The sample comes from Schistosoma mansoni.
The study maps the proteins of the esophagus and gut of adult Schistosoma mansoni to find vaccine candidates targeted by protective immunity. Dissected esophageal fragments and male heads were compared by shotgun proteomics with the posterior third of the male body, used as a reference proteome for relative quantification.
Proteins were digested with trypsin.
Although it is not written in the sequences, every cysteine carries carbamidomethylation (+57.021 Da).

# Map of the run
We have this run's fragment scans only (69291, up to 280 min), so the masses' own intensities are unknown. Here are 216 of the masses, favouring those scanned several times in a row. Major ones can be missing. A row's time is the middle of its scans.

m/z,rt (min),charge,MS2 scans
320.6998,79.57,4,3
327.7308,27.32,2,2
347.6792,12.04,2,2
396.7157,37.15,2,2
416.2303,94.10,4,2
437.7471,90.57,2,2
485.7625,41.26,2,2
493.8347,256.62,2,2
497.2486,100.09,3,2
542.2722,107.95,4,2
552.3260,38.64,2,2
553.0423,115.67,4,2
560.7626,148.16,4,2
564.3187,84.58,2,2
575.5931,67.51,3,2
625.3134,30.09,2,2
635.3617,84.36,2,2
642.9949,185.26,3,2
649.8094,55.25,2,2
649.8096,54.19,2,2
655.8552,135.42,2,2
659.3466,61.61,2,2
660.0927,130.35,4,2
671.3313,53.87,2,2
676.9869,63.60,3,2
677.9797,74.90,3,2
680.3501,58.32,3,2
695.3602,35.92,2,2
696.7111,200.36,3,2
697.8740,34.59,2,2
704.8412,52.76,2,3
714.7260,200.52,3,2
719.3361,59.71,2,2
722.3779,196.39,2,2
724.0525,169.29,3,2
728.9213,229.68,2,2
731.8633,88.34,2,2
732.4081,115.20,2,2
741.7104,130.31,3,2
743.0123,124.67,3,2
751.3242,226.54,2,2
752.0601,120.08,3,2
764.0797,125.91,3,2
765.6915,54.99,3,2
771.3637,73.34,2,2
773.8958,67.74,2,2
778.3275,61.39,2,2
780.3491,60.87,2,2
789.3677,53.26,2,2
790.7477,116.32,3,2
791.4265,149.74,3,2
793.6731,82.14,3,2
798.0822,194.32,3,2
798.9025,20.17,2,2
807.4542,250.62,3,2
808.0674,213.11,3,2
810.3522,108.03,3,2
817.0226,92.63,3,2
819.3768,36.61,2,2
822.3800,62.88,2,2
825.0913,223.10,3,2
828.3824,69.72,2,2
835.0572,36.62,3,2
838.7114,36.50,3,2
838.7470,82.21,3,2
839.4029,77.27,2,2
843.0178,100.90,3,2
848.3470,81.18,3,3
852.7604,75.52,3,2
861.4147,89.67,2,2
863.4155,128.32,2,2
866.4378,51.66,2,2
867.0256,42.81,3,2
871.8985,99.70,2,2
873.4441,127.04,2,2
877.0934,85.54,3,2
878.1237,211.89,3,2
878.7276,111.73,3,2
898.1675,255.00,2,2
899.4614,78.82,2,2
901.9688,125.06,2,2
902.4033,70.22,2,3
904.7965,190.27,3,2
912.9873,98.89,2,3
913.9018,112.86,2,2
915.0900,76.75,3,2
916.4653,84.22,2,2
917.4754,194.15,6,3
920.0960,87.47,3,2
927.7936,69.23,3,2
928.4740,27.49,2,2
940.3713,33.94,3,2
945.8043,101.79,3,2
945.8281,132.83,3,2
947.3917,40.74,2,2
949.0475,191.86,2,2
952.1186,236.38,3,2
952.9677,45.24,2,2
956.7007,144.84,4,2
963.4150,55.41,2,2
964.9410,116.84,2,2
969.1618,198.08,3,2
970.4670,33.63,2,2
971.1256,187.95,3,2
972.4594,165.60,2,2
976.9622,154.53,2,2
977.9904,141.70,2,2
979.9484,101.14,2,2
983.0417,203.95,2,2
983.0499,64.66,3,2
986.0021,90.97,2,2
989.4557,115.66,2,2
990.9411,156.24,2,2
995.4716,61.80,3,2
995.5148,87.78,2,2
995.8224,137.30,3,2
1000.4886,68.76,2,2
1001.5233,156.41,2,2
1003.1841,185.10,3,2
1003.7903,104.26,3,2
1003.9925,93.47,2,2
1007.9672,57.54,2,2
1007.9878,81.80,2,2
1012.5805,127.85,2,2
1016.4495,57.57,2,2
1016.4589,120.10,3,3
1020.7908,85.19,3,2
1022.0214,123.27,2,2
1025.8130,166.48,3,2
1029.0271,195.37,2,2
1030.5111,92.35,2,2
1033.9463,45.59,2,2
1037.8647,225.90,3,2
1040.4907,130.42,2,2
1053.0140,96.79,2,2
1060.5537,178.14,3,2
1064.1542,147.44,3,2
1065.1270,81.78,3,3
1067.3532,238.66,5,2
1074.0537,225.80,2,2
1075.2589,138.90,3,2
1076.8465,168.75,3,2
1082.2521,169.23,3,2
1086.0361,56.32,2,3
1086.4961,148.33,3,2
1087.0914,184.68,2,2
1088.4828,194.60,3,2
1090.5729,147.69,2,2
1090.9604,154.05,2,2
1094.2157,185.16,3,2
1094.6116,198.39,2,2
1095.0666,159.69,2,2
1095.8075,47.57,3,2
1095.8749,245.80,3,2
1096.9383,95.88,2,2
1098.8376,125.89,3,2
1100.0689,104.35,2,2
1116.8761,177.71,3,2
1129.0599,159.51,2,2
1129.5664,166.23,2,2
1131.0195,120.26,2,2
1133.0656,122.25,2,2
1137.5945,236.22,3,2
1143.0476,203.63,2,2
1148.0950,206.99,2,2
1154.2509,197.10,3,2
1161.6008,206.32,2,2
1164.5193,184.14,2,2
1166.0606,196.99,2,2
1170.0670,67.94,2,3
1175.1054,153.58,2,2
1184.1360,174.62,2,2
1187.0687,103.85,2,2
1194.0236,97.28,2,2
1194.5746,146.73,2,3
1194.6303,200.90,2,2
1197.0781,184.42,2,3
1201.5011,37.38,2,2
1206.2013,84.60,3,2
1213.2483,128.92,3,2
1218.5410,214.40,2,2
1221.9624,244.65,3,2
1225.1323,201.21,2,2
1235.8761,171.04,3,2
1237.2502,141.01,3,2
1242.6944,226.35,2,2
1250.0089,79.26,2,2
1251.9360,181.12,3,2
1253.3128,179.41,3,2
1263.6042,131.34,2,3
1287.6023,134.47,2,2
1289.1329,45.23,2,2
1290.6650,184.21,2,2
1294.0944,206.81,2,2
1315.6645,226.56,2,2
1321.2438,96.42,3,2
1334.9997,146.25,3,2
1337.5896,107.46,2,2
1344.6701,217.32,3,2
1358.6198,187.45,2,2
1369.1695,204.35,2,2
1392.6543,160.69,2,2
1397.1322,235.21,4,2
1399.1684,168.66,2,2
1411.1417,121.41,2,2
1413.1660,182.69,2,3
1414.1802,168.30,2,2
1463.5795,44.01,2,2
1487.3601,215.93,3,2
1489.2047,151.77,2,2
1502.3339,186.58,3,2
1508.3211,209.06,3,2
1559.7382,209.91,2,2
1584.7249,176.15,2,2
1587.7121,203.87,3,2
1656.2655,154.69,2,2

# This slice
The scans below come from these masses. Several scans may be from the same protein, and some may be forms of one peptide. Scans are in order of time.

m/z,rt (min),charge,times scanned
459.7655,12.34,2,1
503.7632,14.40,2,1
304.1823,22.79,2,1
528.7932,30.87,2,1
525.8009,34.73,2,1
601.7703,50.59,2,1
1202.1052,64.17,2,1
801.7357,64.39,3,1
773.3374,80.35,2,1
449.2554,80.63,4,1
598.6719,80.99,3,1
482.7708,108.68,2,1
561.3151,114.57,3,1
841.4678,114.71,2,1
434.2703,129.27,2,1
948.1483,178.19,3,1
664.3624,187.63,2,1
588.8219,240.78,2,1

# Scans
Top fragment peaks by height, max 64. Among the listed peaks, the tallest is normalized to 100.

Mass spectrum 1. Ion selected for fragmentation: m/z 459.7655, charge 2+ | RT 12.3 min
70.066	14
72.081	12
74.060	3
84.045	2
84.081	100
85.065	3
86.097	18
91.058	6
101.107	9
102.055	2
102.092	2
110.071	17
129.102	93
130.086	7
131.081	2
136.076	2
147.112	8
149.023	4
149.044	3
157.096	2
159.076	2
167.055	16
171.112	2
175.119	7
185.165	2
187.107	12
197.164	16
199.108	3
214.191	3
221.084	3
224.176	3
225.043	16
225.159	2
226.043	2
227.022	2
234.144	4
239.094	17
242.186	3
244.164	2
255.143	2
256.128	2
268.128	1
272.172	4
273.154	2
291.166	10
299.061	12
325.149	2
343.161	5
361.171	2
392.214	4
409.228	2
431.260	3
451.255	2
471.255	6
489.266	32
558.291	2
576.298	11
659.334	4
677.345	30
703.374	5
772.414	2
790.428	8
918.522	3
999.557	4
First choice: KITSPTGSK
Est. probability: 0.99
Source protein: Prohibitin (G4VS58)
Annotation:
147.112,y1+
234.144,y2+
291.166,y3+
392.214,y4+
489.266,y5+
576.298,y6+
677.345,y7+
790.428,y8+
242.186,b2+
772.414,b8+
129.102,y1-H2O+
130.086,y1-NH3+
273.154,y3-H2O+
471.255,y5-H2O+
558.291,y6-H2O+
659.334,y7-H2O+
224.176,b2-H2O+
225.159,b2-NH3+
101.107,a1+
214.191,a2+
451.255,precursor-NH3++
918.522,precursor+
256.128,PTG internal
343.161,SPTG internal
70.066,imm(P)
74.060,imm(T)
84.081,imm(K-NH3)
86.097,imm(L/I)

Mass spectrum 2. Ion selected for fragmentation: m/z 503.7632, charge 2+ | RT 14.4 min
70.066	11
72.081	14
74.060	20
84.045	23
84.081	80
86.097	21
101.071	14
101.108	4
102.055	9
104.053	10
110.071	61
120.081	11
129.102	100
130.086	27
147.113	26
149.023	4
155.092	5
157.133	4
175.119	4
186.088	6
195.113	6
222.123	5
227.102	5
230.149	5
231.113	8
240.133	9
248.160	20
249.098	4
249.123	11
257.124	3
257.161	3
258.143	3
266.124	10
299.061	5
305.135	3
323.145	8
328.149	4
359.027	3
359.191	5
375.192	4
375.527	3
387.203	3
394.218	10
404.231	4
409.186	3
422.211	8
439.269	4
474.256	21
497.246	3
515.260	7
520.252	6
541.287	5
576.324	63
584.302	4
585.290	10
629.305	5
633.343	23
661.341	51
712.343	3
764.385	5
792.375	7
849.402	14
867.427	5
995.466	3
First choice: EFKQPETK
Est. probability: 0.85
Source protein: Tegument-associated antigen (B8YCP4)
Annotation:
147.113,y1+
248.160,y2+
474.256,y4+
129.102,y1-H2O+
130.086,y1-NH3+
230.149,y2-H2O+
359.191,y3-H2O+
584.302,y5-H2O+
585.290,y5-NH3+
387.203,b3-H2O+
515.260,b4-H2O+
102.055,a1+
249.123,a2+
328.149,PET internal
404.231,FKQ internal
70.066,imm(P)
74.060,imm(T)
84.045,imm(E-H2O)
84.081,imm(K-NH3)
101.071,imm(Q)
101.108,imm(K)
120.081,imm(F)

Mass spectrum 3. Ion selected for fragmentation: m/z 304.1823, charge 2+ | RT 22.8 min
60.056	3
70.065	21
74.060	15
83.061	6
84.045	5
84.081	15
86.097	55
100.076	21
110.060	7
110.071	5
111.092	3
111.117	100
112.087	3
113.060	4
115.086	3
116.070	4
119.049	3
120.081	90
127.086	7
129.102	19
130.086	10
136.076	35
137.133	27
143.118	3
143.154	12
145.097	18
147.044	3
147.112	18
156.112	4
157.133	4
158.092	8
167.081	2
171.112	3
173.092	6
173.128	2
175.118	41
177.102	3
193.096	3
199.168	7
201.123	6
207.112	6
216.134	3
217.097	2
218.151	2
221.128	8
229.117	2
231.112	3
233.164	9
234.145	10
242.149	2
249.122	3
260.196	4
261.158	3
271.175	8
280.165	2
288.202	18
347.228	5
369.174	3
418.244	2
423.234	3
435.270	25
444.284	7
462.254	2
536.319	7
First choice: not identified

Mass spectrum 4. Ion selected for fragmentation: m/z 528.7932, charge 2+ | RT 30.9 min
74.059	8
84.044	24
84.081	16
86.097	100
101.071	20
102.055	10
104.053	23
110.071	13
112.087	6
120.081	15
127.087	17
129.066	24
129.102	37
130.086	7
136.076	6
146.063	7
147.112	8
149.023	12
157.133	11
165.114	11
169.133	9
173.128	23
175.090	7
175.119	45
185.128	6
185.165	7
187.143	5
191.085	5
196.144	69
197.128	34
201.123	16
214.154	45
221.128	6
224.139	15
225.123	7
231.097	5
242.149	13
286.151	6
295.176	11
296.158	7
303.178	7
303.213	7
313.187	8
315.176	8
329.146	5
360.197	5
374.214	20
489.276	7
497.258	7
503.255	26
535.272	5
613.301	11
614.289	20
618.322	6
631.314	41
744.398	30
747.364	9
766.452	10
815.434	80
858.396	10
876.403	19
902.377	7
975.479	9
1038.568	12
First choice: QIALQEAQR
Est. probability: 0.99
Source protein: Prohibitin (G4VS58)
Annotation:
175.119,y1+
303.178,y2+
374.214,y3+
503.255,y4+
631.314,y5+
744.398,y6+
815.434,y7+
242.149,b2+
313.187,b3+
286.151,y2-NH3+
613.301,y5-H2O+
614.289,y5-NH3+
224.139,b2-H2O+
225.123,b2-NH3+
295.176,b3-H2O+
296.158,b3-NH3+
101.071,a1+
214.154,a2+
157.133,IA-CO internal
185.128,IA internal
329.146,QEA internal
84.044,imm(E-H2O)
86.097,imm(L/I)
102.055,imm(E)
112.087,imm(R-NH3)

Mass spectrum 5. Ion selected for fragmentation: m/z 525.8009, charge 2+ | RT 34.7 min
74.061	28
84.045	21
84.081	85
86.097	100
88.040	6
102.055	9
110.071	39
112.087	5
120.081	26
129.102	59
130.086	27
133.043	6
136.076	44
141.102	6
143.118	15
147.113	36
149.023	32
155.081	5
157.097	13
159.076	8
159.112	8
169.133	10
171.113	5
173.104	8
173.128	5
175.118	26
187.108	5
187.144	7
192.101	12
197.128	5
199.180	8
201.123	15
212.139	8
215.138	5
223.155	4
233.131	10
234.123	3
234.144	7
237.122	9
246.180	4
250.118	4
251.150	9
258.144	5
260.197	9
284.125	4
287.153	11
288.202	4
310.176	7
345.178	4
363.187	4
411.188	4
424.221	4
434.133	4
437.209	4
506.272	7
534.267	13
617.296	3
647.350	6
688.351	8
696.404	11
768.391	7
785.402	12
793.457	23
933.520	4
First choice: VGTPGELHIK
Est. probability: 0.99
Source protein: Kettin/titin-related protein (A0A5K4F288)
Annotation:
147.113,y1+
260.197,y2+
696.404,y6+
793.457,y7+
157.097,b2+
258.144,b3+
130.086,y1-NH3+
933.520,y9-H2O+
129.102,a2+
284.125,PGE internal
534.267,PGELH internal
647.350,PGELHI internal
74.061,imm(T)
84.045,imm(E-H2O)
84.081,imm(K-NH3)
86.097,imm(L/I)
102.055,imm(E)
110.071,imm(H)

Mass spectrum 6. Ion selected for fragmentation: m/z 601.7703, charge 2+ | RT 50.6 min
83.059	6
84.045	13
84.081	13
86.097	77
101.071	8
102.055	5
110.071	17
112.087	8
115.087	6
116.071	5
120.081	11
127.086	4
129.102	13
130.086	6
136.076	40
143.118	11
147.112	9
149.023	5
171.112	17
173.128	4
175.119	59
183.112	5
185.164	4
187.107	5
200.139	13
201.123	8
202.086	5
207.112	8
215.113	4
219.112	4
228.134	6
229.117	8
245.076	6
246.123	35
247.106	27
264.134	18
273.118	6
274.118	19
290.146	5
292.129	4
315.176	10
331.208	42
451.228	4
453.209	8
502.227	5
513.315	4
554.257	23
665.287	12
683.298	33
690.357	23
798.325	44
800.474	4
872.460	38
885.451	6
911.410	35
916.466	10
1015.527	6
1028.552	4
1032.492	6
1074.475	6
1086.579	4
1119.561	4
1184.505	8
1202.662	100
First choice: QYLDETYDR
Est. probability: 0.99
Source protein: Tegument-associated antigen (B8YCP4)
Annotation:
175.119,y1+
290.146,y2+
453.209,y3+
554.257,y4+
683.298,y5+
798.325,y6+
911.410,y7+
1074.475,y8+
292.129,b2+
273.118,y2-NH3+
665.287,y5-H2O+
274.118,b2-H2O+
502.227,b4-H2O+
101.071,a1+
264.134,a2+
201.123,LD-CO internal
229.117,LD internal
245.076,DE internal
84.045,imm(E-H2O)
86.097,imm(L/I)
102.055,imm(E)
112.087,imm(R-NH3)
136.076,imm(Y)
Likely also present: VAVSRPFDVGR/2 at m/z 601.84, with b2+ 171.112, y3+ 331.208, b5+ 513.315, y6+ 690.357, b8+ 872.460, b10+ 1028.552

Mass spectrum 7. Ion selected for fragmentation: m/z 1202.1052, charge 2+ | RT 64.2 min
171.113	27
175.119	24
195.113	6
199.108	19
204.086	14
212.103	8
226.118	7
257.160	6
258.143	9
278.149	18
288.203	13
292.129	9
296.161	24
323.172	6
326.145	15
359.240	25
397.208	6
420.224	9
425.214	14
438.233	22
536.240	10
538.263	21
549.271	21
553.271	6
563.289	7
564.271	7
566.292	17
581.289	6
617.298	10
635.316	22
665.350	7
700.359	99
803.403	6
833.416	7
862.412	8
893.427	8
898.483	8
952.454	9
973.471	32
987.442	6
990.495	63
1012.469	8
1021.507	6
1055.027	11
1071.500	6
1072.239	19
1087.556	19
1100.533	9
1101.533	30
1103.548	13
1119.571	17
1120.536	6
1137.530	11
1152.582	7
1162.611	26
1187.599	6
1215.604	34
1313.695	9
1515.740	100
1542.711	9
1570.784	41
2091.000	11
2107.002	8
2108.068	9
First choice: TPPPPQSQPQNIQPNNVQYQK
Est. probability: 0.90
Source protein: Kettin/titin-related protein (A0A5K4F288)
Annotation:
438.233,y3+
566.292,y4+
665.350,y5+
990.495,y8+
1570.784,y13+
2108.068,y18+
199.108,b2+
296.161,b3+
833.416,b8+
257.160,y2-H2O+
258.143,y2-NH3+
420.224,y3-H2O+
549.271,y4-NH3+
973.471,y8-NH3+
1101.533,y9-NH3+
2091.000,y18-NH3+
278.149,b3-H2O+
171.113,a2+
323.172,PPQ internal
326.145,PNN internal
425.214,PNNV internal
538.263,PPQSQ internal
553.271,PNNVQ internal
635.316,PPPQSQ internal

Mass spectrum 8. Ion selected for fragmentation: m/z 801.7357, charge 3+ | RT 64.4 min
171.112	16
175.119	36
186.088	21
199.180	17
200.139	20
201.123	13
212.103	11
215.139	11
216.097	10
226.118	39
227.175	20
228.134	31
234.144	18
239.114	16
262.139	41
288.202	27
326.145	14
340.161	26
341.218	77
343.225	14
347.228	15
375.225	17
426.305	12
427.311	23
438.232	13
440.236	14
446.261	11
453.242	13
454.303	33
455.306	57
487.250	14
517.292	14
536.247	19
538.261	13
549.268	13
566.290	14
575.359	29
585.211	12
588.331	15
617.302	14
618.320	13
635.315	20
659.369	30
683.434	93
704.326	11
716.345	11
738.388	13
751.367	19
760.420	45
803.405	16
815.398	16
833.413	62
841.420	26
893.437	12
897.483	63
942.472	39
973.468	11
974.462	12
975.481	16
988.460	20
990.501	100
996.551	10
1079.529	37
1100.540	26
The same neutral mass as scan 7, in a different charge state and at about the same time. The peaks in common include scan 7's b8+, y3+, y4+ and y8+.
First choice: TPPPPQSQPQNIQPNNVQYQK
Est. probability: 0.90
Source protein: Kettin/titin-related protein (A0A5K4F288)
Annotation:
438.232,y3+
566.290,y4+
893.437,y7+
990.501,y8+
618.320,b6+
833.413,b8+
549.268,y4-NH3+
973.468,y8-NH3+
841.420,y14-NH3++
815.398,b8-H2O+
171.112,a2+
Likely also present: NADM[Oxidation]HEDM[Oxidation]QETAVHTAAAALDK/3 at m/z 801.02, with b2+ 186.088, y2+ 262.139, y4+ 446.261, y5+ 517.292, y6+ 588.331, y7+ 659.369, y8+ 760.420

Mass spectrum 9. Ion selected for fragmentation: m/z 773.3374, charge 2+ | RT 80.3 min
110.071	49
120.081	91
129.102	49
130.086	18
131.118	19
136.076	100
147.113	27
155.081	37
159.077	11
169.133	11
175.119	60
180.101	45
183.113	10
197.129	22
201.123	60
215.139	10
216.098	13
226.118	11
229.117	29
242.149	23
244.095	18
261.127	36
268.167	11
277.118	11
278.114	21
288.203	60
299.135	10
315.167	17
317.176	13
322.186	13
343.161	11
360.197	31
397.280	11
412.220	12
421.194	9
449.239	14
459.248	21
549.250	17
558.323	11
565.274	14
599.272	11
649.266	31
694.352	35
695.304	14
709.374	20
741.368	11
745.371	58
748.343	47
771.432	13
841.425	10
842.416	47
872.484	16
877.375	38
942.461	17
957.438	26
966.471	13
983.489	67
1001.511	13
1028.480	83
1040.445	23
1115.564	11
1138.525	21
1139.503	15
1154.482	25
First choice: DLYNYEVCEGQR
Est. probability: 0.99
Source protein: Uncharacterized protein (A0A3Q0KT38)
Annotation:
175.119,y1+
360.197,y3+
649.266,y5+
748.343,y6+
877.375,y7+
1040.445,y8+
1154.482,y9+
229.117,b2+
201.123,a2+
136.076,imm(Y)

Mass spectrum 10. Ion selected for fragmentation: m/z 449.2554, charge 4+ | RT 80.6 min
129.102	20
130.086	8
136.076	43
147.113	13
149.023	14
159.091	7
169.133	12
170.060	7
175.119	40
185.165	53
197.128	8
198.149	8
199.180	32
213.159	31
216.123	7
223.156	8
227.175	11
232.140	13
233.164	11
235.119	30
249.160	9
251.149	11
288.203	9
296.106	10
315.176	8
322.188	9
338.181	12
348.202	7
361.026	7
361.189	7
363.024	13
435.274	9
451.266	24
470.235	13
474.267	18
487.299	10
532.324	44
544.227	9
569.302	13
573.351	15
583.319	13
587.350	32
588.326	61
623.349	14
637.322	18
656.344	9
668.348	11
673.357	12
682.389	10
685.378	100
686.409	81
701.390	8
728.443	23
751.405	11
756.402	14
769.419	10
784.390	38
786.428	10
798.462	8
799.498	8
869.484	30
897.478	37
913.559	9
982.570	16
First choice: VLSRPEVSQLPHIYR
Est. probability: 0.98
Source protein: Prohibitin (G4VS58)
Annotation:
175.119,y1+
338.181,y2+
451.266,y3+
588.326,y4+
685.378,y5+
798.462,y6+
213.159,b2+
682.389,b6+
668.348,y5-NH3+
185.165,a2+
348.202,LPH internal
470.235,SRPE internal
136.076,imm(Y)

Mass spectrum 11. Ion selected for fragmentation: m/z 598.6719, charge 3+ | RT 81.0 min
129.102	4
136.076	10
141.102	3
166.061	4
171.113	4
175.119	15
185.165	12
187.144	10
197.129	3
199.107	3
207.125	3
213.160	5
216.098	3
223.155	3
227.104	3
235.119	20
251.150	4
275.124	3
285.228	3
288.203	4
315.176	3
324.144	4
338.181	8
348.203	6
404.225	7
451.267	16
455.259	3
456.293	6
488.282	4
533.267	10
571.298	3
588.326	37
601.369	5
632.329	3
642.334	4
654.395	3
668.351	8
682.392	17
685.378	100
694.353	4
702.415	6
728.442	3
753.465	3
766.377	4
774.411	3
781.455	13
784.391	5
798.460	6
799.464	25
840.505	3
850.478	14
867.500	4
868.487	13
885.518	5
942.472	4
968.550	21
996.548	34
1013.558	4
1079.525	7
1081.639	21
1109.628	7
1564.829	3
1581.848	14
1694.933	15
Same neutral mass as scan 10, at another charge and at about the same time. The peaks in common include scan 10's b2+, b6+, y1+, y2+, y3+, y4+, y5+ and y6+.
First choice: VLSRPEVSQLPHIYR
Est. probability: 0.99
Source protein: Prohibitin (G4VS58)
Annotation:
175.119,y1+
338.181,y2+
451.267,y3+
588.326,y4+
685.378,y5+
798.460,y6+
1013.558,y8+
1581.848,y13+
1694.933,y14+
213.160,b2+
456.293,b4+
682.392,b6+
781.455,b7+
868.487,b8+
996.548,b9+
1109.628,b10+
571.298,y4-NH3+
668.351,y5-NH3+
1564.829,y13-NH3+
850.478,b8-H2O+
185.165,a2+
654.395,a6+
753.465,a7+
968.550,a9+
1081.639,a10+
199.107,PE-CO internal
207.125,PH-CO internal
216.098,SQ internal
223.155,HI-CO internal
227.104,PE internal
235.119,PH internal
251.150,HI internal
348.203,LPH internal
136.076,imm(Y)

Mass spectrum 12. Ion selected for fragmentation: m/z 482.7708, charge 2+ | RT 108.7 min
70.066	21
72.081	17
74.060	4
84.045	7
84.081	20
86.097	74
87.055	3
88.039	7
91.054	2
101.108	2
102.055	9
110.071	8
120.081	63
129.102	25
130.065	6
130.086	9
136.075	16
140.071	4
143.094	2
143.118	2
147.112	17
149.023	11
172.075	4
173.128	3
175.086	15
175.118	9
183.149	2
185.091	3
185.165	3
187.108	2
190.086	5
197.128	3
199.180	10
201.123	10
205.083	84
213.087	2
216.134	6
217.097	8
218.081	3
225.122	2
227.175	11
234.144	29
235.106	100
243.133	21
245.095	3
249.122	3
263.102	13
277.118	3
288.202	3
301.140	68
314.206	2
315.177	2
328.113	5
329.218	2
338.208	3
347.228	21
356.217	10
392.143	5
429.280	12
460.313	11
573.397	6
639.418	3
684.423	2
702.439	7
First choice: DFEIILSK
Est. probability: 0.99
Source protein: Tegument-associated antigen (B8YCP4)
Annotation:
147.112,y1+
234.144,y2+
347.228,y3+
460.313,y4+
573.397,y5+
702.439,y6+
263.102,b2+
392.143,b3+
129.102,y1-H2O+
130.086,y1-NH3+
216.134,y2-H2O+
329.218,y3-H2O+
684.423,y6-H2O+
245.095,b2-H2O+
88.039,a1+
235.106,a2+
173.128,LS-CO internal
199.180,II-CO internal
201.123,LS internal
225.122,EI-H2O internal
227.175,II internal
243.133,EI internal
249.122,FE-CO internal
277.118,FE internal
314.206,ILS internal
338.208,EII-H2O internal
356.217,EII internal
84.045,imm(E-H2O)
84.081,imm(K-NH3)
86.097,imm(L/I)
101.108,imm(K)
102.055,imm(E)
120.081,imm(F)

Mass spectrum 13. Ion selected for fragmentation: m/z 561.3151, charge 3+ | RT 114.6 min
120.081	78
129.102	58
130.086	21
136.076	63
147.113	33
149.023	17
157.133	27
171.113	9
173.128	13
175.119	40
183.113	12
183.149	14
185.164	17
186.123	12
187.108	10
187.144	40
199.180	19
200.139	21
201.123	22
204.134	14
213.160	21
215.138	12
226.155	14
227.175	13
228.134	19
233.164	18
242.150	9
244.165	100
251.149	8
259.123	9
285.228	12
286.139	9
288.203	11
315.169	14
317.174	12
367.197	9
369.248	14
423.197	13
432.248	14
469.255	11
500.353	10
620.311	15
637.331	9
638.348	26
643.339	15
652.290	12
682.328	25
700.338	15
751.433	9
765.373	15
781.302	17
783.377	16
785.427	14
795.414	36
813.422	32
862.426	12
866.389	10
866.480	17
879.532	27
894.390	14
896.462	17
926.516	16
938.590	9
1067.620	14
First choice: AFLHSGSLILNVADPK
Est. probability: 0.90
Source protein: Prohibitin (G4VS58)
Annotation:
147.113,y1+
244.165,y2+
643.339,y6+
469.255,b4+
700.338,b7+
813.422,b8+
926.516,b9+
129.102,y1-H2O+
130.086,y1-NH3+
226.155,y2-H2O+
682.328,b7-H2O+
795.414,b8-H2O+
785.427,a8+
286.139,VAD internal
120.081,imm(F)

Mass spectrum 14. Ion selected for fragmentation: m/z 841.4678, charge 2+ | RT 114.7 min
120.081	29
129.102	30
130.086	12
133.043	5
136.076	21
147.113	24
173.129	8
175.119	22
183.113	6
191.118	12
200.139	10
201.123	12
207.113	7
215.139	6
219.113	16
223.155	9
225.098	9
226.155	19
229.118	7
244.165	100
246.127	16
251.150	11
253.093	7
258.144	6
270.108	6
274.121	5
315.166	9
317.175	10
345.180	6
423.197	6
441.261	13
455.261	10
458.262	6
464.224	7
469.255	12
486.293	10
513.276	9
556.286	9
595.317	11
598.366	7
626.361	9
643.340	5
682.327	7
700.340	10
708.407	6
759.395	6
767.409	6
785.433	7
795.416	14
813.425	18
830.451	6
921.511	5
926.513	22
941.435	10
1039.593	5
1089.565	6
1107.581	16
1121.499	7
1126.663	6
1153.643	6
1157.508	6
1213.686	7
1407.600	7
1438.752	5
The same neutral mass as scan 13, at another charge and at about the same time. The peaks in common include that scan's b4+, b7+, b8+, b9+, y1+, y2+ and y6+.
First choice: AFLHSGSLILNVADPK
Est. probability: 0.99
Source protein: Prohibitin (G4VS58)
Annotation:
147.113,y1+
244.165,y2+
643.340,y6+
1213.686,y12+
219.113,b2+
469.255,b4+
556.286,b5+
700.340,b7+
813.425,b8+
926.513,b9+
1039.593,b10+
1153.643,b11+
129.102,y1-H2O+
130.086,y1-NH3+
226.155,y2-H2O+
682.327,b7-H2O+
795.416,b8-H2O+
191.118,a2+
441.261,a4+
785.433,a8+
173.129,SL-CO internal
183.113,SL-H2O internal
201.123,SL internal
223.155,LH-CO internal
225.098,HS internal
251.150,LH internal
258.144,GSL internal
120.081,imm(F)

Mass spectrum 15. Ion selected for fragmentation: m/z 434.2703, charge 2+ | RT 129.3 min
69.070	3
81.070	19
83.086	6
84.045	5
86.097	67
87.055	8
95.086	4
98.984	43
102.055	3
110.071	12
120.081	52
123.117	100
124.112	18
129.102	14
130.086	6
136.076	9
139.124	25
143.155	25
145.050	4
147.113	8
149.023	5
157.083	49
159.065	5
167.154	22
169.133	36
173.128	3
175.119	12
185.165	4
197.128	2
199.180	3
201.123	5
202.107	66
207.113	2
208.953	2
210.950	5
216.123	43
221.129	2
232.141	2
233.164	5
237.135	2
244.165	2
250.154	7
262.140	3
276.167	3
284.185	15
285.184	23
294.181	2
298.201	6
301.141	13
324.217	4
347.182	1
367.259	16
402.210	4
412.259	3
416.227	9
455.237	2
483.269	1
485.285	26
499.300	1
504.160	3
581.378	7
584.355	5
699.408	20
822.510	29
First choice: unassigned

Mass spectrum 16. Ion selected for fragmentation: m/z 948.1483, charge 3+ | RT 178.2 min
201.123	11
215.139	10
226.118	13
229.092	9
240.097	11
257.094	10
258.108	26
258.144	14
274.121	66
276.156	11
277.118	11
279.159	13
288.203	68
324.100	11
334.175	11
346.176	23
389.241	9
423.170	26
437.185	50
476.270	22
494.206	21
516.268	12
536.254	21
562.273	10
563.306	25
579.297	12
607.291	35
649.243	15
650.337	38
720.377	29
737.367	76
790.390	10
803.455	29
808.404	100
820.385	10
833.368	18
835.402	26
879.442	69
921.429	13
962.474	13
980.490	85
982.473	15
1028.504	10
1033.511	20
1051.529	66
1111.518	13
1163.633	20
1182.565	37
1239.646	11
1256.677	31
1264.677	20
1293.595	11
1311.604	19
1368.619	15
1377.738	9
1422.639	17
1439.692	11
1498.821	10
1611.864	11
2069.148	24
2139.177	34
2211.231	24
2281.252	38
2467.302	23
First choice: NNM[Oxidation]GEAAAETILIIEPQLDFRPDLR
Est. probability: 0.90
Source protein: Kettin/titin-related protein (A0A5K4F288)
Annotation:
288.203,y2+
803.455,y6+
1256.677,y10+
1498.821,y12+
1611.864,y13+
2139.177,y18+
2281.252,y20+
2467.302,y22+
229.092,b2+
1239.646,y10-NH3+
1439.692,b14-H2O+

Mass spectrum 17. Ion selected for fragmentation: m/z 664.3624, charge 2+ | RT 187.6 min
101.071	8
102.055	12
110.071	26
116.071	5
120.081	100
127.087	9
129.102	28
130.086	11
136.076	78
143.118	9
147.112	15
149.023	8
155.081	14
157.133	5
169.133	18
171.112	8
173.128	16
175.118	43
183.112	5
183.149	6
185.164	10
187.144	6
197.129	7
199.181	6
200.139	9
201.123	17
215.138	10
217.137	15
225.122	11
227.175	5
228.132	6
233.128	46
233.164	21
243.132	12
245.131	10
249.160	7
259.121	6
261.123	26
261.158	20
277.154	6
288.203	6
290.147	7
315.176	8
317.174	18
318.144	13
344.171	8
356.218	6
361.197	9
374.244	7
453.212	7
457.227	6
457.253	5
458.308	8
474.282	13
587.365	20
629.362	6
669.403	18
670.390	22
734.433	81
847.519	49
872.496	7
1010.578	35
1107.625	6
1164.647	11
First choice: YGPYIFLLWR
Est. probability: 0.99
Source protein: Tegument-associated antigen (B8YCP4)
Annotation:
175.118,y1+
361.197,y2+
474.282,y3+
587.365,y4+
734.433,y5+
847.519,y6+
1010.578,y7+
1107.625,y8+
1164.647,y9+
318.144,b3+
344.171,y2-NH3+
457.253,y3-NH3+
290.147,a3+
127.087,GP-CO internal
155.081,GP internal
199.181,LL-CO internal
227.175,LL internal
233.128,PY-CO internal
233.164,IF-CO internal
249.160,YI-CO internal
261.123,PY internal
261.158,IF internal
277.154,YI internal
374.244,IFL internal
120.081,imm(F)
136.076,imm(Y)

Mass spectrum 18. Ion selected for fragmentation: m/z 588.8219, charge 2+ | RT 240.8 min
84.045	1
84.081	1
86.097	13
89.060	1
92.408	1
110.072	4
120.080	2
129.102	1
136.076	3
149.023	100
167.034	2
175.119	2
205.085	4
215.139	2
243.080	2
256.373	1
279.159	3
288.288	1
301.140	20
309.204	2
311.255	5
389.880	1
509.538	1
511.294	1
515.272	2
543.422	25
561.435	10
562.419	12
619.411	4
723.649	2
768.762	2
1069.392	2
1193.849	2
First choice: no peptide assigned

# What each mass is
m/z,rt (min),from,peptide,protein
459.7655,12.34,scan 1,KITSPTGSK,Prohibitin (G4VS58)
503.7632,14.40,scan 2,EFKQPETK,Tegument-associated antigen (B8YCP4)
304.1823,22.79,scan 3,unassigned,-
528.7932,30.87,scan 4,QIALQEAQR,Prohibitin (G4VS58)
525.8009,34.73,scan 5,VGTPGELHIK,Kettin/titin-related protein (A0A5K4F288)
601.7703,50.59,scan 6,QYLDETYDR,Tegument-associated antigen (B8YCP4)
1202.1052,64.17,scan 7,TPPPPQSQPQNIQPNNVQYQK,Kettin/titin-related protein (A0A5K4F288)
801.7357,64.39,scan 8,TPPPPQSQPQNIQPNNVQYQK,Kettin/titin-related protein (A0A5K4F288)
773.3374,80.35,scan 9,DLYNYEVCEGQR,Uncharacterized protein (A0A3Q0KT38)
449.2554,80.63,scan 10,VLSRPEVSQLPHIYR,Prohibitin (G4VS58)
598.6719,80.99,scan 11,VLSRPEVSQLPHIYR,Prohibitin (G4VS58)
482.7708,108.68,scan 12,DFEIILSK,Tegument-associated antigen (B8YCP4)
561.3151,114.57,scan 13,AFLHSGSLILNVADPK,Prohibitin (G4VS58)
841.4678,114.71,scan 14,AFLHSGSLILNVADPK,Prohibitin (G4VS58)
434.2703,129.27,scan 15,unassigned,-
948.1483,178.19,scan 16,NNM[Oxidation]GEAAAETILIIEPQLDFRPDLR,Kettin/titin-related protein (A0A5K4F288)
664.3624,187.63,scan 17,YGPYIFLLWR,Tegument-associated antigen (B8YCP4)
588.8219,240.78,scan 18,unassigned,-

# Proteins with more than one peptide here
- Scans 1, 4, 10, 11, 13 and 14: 4 peptides of Prohibitin (G4VS58). These scans cover residues 80-88, 99-113, 192-200 and 262-277 of its 288 residues.
- Scans 2, 6, 12 and 17: 4 peptides of Tegument-associated antigen (B8YCP4). These scans cover residues 91-98, 120-127, 135-143 and 170-179 of its 183 residues.
- Scans 5, 7, 8 and 16: 3 peptides of Kettin/titin-related protein (A0A5K4F288). These scans cover residues 763-772, 777-801 and 883-903 of its 1064 residues.